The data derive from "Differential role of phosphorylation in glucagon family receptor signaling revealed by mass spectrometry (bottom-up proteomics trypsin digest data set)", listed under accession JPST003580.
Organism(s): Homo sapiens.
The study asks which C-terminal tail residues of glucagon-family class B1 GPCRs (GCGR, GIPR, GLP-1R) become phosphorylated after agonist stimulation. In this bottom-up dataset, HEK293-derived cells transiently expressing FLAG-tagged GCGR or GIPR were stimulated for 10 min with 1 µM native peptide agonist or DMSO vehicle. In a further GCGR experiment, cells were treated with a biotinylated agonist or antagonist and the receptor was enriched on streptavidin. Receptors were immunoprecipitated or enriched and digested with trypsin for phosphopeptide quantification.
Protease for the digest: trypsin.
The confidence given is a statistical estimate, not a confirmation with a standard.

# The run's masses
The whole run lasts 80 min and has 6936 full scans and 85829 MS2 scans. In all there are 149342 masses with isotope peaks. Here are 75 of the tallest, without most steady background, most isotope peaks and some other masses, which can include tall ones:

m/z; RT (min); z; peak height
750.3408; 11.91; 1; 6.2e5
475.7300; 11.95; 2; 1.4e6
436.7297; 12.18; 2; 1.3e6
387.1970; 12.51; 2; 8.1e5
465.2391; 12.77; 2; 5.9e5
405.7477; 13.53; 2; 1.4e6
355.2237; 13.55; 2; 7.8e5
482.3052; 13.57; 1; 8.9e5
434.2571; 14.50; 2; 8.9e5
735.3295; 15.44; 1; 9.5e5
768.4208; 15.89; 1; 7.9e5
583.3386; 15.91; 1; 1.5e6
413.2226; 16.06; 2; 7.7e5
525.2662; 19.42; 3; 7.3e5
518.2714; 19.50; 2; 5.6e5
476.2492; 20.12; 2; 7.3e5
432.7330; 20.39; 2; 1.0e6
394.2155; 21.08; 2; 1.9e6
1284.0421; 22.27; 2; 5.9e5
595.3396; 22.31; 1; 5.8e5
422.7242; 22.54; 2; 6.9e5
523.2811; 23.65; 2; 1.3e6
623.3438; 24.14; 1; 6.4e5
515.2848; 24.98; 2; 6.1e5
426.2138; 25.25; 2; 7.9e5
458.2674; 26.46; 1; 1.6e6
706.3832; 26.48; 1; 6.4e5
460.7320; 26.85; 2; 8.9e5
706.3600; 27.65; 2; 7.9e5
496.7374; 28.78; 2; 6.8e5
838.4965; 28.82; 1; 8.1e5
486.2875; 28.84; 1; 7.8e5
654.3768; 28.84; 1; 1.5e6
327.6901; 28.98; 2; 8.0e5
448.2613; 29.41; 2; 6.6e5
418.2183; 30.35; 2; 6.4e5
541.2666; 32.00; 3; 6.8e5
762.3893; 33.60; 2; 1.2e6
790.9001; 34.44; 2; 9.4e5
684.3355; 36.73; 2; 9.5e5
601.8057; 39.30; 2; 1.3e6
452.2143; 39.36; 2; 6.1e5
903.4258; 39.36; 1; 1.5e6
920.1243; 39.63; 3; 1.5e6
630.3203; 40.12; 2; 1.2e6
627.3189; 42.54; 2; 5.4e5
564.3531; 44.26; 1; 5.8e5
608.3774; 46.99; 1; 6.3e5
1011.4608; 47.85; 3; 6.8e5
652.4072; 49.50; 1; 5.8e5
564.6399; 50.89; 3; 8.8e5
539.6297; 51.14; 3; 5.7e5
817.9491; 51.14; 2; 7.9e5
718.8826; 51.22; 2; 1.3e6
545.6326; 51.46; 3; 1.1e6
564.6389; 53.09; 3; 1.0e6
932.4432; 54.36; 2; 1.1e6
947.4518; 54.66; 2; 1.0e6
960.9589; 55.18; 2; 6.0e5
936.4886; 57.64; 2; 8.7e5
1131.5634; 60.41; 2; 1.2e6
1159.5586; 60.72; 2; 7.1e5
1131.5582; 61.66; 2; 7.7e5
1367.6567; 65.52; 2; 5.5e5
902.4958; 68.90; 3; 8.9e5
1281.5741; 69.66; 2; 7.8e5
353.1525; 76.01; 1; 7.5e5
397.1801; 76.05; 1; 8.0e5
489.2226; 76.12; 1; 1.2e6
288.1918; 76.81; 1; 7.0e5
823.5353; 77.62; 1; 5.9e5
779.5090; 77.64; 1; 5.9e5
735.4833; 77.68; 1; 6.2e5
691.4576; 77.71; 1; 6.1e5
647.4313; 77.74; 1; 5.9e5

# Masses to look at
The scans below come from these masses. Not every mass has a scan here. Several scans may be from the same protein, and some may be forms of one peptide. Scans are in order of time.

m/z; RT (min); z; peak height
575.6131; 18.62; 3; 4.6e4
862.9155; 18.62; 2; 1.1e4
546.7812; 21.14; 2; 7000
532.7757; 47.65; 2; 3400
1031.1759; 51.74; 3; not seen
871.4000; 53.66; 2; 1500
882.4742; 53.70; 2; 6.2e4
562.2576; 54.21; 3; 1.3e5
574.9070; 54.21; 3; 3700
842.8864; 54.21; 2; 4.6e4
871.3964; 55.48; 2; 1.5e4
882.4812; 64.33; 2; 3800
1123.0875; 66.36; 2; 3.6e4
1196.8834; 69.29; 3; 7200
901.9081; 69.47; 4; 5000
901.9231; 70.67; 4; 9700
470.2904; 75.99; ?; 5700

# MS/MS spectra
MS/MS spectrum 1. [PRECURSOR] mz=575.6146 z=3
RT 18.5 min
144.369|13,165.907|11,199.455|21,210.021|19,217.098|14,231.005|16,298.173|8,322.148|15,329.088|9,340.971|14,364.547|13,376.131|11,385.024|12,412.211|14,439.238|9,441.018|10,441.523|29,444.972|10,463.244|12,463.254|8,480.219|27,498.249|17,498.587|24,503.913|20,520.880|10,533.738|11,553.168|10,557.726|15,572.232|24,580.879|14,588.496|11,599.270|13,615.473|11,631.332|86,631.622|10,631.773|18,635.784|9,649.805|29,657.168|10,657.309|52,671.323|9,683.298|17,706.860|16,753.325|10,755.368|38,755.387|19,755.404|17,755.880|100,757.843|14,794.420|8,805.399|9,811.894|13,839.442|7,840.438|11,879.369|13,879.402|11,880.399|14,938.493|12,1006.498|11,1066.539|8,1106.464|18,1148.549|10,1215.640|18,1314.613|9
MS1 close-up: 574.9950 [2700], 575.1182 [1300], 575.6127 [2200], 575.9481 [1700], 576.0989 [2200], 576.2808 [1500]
Call: SQPVTC[Carbamidomethyl]NVAHPATNTK
Certainty: high, 90%
Assigned peaks: 463.254: y4+, 631.332: y6+, 839.442: y8+, 938.493: y9+, 657.309: y12++, 706.860: y13++, 755.368: y14++, 503.913: y14+++, 412.211: b4+, 298.173: int(PVT)

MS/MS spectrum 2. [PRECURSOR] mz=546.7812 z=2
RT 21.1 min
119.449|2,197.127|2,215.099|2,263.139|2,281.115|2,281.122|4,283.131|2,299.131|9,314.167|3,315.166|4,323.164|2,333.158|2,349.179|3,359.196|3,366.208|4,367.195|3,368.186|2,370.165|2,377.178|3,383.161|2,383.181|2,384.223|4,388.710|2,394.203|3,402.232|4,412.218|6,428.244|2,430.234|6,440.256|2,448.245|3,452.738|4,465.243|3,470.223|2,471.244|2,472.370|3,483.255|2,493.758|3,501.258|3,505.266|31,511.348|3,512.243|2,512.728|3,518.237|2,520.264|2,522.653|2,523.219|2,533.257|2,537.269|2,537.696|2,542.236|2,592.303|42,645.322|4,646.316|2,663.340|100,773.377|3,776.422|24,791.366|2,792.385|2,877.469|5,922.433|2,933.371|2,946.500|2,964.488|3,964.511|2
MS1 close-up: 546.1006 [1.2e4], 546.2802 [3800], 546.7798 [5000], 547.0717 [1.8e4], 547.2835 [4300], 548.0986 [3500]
Call: [Carbamidomethyl]-ASTLASGVSSR
Certainty: high, 85%
Assigned peaks: 349.179: y3+, 448.245: y4+, 505.266: y5+, 592.303: y6+, 663.340: y7+, 776.422: y8+, 388.710: y8++, 877.469: y9+, 964.511: y10+, 430.234: b4+, 501.258: b5+, 645.322: b7+, 646.316: y7-NH3+, 323.164: y7-H2O++, 946.500: y10-H2O+, 299.131: b3-H2O+, 412.218: b4-H2O+, 483.255: b5-H2O+, 402.232: a4+, 315.166: int(ASGV)

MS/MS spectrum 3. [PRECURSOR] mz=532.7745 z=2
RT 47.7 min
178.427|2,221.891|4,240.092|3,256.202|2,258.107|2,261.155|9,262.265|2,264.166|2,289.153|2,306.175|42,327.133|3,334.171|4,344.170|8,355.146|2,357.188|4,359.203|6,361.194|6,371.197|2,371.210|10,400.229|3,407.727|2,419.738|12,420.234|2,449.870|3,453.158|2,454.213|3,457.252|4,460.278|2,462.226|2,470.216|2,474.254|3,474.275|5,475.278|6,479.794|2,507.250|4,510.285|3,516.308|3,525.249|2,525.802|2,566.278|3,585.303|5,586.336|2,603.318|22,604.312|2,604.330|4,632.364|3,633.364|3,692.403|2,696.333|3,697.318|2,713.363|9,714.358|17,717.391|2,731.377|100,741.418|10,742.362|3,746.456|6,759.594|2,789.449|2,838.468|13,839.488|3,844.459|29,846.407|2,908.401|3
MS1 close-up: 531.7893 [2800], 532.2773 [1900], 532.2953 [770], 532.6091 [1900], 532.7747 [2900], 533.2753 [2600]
Call: [Carbamidomethyl]-YIQELWR
Certainty: high, 85%
Protein: Large ribosomal subunit protein eL15 (RPL15, P61313)
Assigned peaks: 361.194: y2+, 474.275: y3+, 603.318: y4+, 731.377: y5+, 844.459: y6+, 334.171: b2+, 462.226: b3+, 344.170: y2-NH3+, 457.252: y3-NH3+, 585.303: y4-H2O+, 713.363: y5-H2O+, 714.358: y5-NH3+, 357.188: y5-H2O++, 306.175: a2+, 258.107: int(QE)

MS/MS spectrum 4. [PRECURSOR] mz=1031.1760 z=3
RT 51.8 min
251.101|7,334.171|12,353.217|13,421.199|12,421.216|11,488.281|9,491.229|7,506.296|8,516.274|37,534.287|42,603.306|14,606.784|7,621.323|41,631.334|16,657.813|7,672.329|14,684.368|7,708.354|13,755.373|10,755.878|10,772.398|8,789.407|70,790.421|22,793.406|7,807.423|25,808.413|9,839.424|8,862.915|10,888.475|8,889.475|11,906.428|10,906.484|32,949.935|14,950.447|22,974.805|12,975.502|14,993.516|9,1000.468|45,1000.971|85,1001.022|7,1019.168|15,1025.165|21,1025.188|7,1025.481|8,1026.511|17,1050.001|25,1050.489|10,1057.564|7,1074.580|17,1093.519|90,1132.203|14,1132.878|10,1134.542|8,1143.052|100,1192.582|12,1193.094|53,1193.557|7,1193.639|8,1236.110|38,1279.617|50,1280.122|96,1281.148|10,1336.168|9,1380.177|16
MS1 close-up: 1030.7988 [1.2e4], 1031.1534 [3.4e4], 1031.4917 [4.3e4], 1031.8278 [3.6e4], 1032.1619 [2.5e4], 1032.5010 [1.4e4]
Relative to scan 1, this peptide measures about 1366.68 Da heavier. Shared peaks include scan 1's y6+, y8+ and y14++.
Call: GLYSLSSVVSVTSSSQPVTC[Carbamidomethyl]NVAHPATNTK
Certainty: very high, 99%
Assigned peaks: 631.334: y6+, 839.424: y8+, 606.784: y11++, 755.373: y14++, 862.915: y16++, 906.428: y17++, 949.935: y18++, 1000.468: y19++, 1050.001: y20++, 1093.519: y21++, 1143.052: y22++, 1192.582: y23++, 1236.110: y24++, 1336.168: y26++, 334.171: b3+, 421.199: b4+, 534.287: b5+, 621.323: b6+, 708.354: b7+, 807.423: b8+, 906.484: b9+, 993.516: b10+, 1193.639: b12+, 1279.617: b25++, 1134.542: y22-NH3++, 516.274: b5-H2O+, 603.306: b6-H2O+, 789.407: b8-H2O+, 888.475: b9-H2O+, 975.502: b10-H2O+, 1074.580: b11-H2O+, 506.296: a5+, 1025.188: precursor-H2O+++, 1025.481: precursor-NH3+++, 251.101: int(YS), 755.878: y14++ iso1, 1000.971: y19++ iso1, 1280.122: b25++ iso1

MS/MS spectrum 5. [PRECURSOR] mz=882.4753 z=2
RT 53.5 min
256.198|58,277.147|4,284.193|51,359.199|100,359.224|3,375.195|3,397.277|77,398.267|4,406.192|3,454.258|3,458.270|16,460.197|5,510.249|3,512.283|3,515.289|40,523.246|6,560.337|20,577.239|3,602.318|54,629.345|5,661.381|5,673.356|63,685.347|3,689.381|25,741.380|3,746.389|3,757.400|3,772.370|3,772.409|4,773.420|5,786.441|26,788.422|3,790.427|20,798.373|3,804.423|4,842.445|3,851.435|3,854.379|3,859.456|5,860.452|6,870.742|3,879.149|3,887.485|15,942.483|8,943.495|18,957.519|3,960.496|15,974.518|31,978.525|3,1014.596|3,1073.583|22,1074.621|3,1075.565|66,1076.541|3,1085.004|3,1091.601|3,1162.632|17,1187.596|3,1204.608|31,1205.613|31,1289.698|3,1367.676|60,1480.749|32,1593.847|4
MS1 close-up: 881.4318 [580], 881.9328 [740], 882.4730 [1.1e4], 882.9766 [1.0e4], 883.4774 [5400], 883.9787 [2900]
Call: unassigned

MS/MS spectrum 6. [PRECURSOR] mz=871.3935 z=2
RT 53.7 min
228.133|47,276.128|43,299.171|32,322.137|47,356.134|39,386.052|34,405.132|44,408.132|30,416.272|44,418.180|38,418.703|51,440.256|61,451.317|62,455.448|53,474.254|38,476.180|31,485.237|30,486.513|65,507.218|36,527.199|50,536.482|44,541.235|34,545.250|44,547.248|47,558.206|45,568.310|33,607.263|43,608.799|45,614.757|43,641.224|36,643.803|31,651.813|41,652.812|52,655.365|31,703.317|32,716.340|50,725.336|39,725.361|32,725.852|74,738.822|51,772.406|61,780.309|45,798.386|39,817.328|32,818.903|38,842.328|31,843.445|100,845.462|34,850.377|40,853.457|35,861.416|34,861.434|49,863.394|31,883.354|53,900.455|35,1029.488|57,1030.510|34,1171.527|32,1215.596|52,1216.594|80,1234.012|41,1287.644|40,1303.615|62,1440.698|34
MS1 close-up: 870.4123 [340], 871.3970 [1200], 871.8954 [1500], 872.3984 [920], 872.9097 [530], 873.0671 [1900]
Call: unassigned

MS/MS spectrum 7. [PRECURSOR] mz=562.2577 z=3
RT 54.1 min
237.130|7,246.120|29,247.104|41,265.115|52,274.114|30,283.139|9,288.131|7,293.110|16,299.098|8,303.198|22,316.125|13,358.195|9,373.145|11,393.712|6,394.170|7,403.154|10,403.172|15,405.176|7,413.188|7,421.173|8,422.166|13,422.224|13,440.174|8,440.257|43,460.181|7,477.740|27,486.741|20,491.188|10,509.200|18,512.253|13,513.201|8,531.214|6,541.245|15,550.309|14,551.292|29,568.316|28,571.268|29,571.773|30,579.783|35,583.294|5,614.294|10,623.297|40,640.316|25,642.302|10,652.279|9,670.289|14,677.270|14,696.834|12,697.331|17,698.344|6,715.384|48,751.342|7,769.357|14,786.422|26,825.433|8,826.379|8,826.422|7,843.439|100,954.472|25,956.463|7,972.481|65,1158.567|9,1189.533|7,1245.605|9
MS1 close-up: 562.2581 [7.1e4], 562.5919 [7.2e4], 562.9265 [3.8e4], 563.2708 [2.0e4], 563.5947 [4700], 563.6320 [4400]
Call: EYFSWEGAFQHVGK
Certainty: very high, 99%
Protein: Elongation factor 1-gamma (EEF1G, P26641)
Assigned peaks: 303.198: y3+, 440.257: y4+, 568.316: y5+, 715.384: y6+, 358.195: y6++, 786.422: y7+, 393.712: y7++, 843.439: y8+, 422.224: y8++, 972.481: y9+, 486.741: y9++, 1158.567: y10+, 579.783: y10++, 1245.605: y11+, 623.297: y11++, 696.834: y12++, 293.110: b2+, 440.174: b3+, 551.292: y5-NH3+, 698.344: y6-NH3+, 826.422: y8-NH3+, 954.472: y9-H2O+, 477.740: y9-H2O++, 571.268: y10-NH3++, 614.294: y11-H2O++, 769.357: y13-H2O++, 422.166: b3-H2O+, 509.200: b4-H2O+, 265.115: a2+, 246.120: int(SW-CO), 274.114: int(SW), 288.131: int(WE-CO), 316.125: int(WE), 373.145: int(WEG), 405.176: int(EGAF), 413.188: int(FQH), 460.181: int(SWEG), 512.253: int(FQHV), 571.773: y10-NH3++ iso1, 697.331: y12++ iso1

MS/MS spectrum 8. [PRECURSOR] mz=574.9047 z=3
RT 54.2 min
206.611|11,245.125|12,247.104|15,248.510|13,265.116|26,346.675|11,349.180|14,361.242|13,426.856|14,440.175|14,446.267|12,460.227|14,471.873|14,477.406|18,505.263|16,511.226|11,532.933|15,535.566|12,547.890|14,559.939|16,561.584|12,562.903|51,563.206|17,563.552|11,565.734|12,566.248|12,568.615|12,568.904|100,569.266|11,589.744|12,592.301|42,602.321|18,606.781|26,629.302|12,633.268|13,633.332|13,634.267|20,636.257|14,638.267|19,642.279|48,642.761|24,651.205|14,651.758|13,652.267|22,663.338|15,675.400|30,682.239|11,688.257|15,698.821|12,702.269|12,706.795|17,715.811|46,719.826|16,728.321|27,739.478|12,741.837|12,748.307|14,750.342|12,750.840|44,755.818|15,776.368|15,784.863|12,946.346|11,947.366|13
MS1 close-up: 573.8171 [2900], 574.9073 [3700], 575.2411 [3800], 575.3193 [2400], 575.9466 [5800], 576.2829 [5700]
Call: no peptide assigned

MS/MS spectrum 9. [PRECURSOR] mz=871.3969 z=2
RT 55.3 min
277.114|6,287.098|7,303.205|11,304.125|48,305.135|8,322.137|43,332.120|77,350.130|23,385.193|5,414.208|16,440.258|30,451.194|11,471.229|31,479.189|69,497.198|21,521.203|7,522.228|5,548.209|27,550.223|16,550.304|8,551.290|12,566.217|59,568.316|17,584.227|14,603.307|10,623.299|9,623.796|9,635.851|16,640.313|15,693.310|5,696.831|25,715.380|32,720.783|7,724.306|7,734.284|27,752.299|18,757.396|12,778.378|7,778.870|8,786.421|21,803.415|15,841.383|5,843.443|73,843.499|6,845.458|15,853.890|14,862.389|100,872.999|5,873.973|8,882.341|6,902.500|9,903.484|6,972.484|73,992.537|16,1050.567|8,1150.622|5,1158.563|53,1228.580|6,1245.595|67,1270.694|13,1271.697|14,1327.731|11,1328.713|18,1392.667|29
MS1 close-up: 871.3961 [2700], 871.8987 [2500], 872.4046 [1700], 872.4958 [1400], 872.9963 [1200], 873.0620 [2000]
Against scan 7, the neutral mass is about 57.03 Da heavier. The peaks in common include that scan's y6+, y7+, y8+, y9+, y10+, y11+, y11++ and y12++. Shifted by that mass: that scan's b2+ to 350.130, b3+ to 497.198.
Call: [Carbamidomethyl]-EYFSWEGAFQHVGK
Certainty: moderate, 70%
Protein: Elongation factor 1-gamma (EEF1G, P26641), if the peptide is right
Assigned peaks: 303.205: y3+, 440.258: y4+, 568.316: y5+, 715.380: y6+, 786.421: y7+, 843.443: y8+, 972.484: y9+, 1158.563: y10+, 1245.595: y11+, 623.299: y11++, 1392.667: y12+, 696.831: y12++, 350.130: b2+, 497.198: b3+, 584.227: b4+, 551.290: y5-NH3+, 1228.580: y11-NH3+, 332.120: b2-H2O+, 479.189: b3-H2O+, 566.217: b4-H2O+, 752.299: b5-H2O+, 322.137: a2+, 862.389: precursor-H2O++, 550.223: int(FSWE), 623.796: y11++ iso1

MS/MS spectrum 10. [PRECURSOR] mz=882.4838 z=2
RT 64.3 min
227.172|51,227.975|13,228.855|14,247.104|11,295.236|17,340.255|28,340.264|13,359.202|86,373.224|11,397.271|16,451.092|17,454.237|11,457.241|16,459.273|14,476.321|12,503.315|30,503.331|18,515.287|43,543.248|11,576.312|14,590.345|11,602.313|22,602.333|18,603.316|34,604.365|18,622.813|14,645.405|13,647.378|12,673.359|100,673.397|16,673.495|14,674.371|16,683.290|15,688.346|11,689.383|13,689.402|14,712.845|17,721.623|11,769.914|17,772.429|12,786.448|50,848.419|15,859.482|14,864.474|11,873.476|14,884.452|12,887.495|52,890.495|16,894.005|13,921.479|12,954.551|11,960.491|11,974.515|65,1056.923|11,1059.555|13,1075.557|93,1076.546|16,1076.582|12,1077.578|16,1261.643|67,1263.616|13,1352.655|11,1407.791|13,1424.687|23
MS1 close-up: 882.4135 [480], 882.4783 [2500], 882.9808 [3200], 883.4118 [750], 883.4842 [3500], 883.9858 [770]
Call: none found

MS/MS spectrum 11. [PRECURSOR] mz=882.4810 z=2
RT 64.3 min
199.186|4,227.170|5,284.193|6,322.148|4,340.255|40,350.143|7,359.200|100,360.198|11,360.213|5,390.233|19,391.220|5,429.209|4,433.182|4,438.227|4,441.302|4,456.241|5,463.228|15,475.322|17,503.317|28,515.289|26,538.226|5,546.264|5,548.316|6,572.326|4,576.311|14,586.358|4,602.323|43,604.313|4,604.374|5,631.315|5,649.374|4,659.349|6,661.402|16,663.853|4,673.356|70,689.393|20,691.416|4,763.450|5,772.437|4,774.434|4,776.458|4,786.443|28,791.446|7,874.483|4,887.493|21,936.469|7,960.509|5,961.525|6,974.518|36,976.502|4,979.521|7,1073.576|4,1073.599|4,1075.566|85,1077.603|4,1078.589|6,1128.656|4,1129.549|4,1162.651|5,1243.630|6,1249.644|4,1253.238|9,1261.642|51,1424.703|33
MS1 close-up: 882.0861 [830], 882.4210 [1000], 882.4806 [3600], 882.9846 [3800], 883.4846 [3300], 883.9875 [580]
Call: no reliable match

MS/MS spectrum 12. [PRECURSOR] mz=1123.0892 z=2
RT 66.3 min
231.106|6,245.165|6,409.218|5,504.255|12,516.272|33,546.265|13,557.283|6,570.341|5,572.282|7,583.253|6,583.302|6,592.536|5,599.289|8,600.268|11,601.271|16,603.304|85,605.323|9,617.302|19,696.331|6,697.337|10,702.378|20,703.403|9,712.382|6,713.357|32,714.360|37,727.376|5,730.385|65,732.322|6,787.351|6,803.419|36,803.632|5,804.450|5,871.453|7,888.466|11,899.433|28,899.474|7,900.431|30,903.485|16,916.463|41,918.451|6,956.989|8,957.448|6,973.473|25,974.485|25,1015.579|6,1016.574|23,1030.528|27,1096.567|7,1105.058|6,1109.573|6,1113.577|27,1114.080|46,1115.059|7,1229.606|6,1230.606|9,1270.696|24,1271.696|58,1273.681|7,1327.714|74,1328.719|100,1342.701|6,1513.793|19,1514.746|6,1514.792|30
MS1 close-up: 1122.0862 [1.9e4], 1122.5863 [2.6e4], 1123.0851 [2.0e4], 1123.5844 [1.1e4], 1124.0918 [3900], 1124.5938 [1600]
Call: unassigned

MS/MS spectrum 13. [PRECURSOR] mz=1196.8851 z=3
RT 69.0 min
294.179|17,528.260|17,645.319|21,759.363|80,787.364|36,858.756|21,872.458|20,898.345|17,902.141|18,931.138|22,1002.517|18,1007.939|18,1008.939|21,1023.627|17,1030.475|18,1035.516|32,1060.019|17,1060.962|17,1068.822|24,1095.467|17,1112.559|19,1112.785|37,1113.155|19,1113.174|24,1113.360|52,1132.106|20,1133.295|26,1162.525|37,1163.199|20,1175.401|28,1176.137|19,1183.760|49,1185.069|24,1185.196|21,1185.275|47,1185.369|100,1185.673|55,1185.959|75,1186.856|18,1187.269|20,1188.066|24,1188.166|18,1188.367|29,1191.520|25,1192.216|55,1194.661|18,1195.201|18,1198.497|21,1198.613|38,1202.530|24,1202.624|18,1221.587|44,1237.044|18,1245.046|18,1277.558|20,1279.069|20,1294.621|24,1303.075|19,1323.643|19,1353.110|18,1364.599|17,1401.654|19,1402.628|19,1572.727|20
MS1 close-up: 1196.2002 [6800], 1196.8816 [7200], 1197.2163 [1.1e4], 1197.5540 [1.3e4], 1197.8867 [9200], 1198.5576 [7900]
Call: TPEVTC[Carbamidomethyl]VVVDVSQDDPEVQFTWYINNEQVR and a sodium ion in place of a proton (+21.982 Da), position not fixed by the fragments
Certainty: low, 40%
Assigned peaks: 645.319: y5+, 759.363: y6+, 872.458: y7+, 1035.516: y8+, 1221.587: y9+, 1030.475: y16++, 1245.046: y20++, 1401.654: y23++, 1163.199: y29+++, 528.260: b5+, 787.364: b7+, 1572.727: y26-H2O++

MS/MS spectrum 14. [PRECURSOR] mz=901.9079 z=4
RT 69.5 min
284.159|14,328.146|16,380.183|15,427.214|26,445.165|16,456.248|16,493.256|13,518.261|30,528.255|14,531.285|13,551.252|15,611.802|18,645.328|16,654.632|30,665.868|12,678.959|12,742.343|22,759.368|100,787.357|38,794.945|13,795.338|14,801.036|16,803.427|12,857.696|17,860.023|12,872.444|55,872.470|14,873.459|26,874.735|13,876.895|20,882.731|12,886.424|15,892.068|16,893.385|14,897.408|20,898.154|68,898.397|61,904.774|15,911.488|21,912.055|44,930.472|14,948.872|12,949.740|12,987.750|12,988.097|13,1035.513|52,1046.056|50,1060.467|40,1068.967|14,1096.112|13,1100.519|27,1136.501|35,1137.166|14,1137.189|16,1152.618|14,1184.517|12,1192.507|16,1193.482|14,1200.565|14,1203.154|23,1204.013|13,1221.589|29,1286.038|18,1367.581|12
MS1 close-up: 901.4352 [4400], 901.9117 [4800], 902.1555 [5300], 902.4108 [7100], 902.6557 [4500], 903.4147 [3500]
Call: TPEVTC[Carbamidomethyl]VVVDVSQDDPEVQFTWYINNEQVR, carrying a potassium ion in place of a proton (+37.956 Da) at an undetermined site
Certainty: low, 40%
Assigned peaks: 531.285: y4+, 645.328: y5+, 759.368: y6+, 380.183: y6++, 872.444: y7+, 1035.513: y8+, 518.261: y8++, 1221.589: y9+, 328.146: b3+, 427.214: b4+, 528.255: b5+, 787.357: b7+, 886.424: b8+, 1100.519: b10+, 742.343: y6-NH3+, 897.408: precursor-H2O++++

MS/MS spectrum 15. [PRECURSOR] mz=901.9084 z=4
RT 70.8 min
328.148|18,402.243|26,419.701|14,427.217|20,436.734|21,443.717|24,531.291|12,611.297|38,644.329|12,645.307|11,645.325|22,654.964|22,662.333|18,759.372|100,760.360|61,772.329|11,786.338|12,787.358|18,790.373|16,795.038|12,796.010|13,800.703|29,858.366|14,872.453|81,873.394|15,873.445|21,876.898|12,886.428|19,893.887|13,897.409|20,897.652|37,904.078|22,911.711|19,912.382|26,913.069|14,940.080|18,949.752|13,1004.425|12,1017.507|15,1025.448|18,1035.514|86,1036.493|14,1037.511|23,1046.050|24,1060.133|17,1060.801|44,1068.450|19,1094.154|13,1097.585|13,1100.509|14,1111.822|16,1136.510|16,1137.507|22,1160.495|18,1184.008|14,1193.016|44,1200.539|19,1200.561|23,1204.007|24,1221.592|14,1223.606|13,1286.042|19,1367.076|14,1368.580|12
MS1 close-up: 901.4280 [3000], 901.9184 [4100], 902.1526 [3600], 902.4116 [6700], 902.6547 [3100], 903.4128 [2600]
Call: TPEVTC[Carbamidomethyl]VVVDVSQDDPEVQFTWYINNEQVR with a potassium ion in place of a proton (+37.956 Da) (unlocalised)
Certainty: low, 40%
Assigned peaks: 402.243: y3+, 531.291: y4+, 645.325: y5+, 759.372: y6+, 872.453: y7+, 436.734: y7++, 1035.514: y8+, 1221.592: y9+, 611.297: y9++, 328.148: b3+, 427.217: b4+, 787.358: b7+, 886.428: b8+, 1100.509: b10+, 1017.507: y8-H2O+, 790.373: y12-H2O++, 897.409: precursor-H2O++++, 897.652: precursor-NH3++++

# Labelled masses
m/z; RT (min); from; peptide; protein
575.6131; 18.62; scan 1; SQPVTC[Carbamidomethyl]NVAHPATNTK; -
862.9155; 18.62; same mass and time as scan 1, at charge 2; SQPVTC[Carbamidomethyl]NVAHPATNTK; -
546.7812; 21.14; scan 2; [Carbamidomethyl]-ASTLASGVSSR; -
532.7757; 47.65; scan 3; [Carbamidomethyl]-YIQELWR; RPL15
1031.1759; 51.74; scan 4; GLYSLSSVVSVTSSSQPVTC[Carbamidomethyl]NVAHPATNTK; -
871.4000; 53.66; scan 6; unknown; -
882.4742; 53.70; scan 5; unknown; -
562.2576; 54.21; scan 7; EYFSWEGAFQHVGK; EEF1G
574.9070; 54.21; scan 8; unknown; -
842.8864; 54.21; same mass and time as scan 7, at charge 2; EYFSWEGAFQHVGK; EEF1G
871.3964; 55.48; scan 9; [Carbamidomethyl]-EYFSWEGAFQHVGK (uncertain); EEF1G, if the peptide is right
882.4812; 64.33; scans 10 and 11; unknown; -
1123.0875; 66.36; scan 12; unknown; -
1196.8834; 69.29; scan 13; TPEVTC[Carbamidomethyl]VVVDVSQDDPEVQFTWYINNEQVR, carrying a sodium ion in place of a proton (+21.982 Da) at an undetermined site (only a guess); -
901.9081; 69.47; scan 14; TPEVTC[Carbamidomethyl]VVVDVSQDDPEVQFTWYINNEQVR with a potassium ion in place of a proton (+37.956 Da); the site is not settled (only a guess); -
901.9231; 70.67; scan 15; TPEVTC[Carbamidomethyl]VVVDVSQDDPEVQFTWYINNEQVR with a potassium ion in place of a proton (+37.956 Da) (unlocalised) (only a guess); -
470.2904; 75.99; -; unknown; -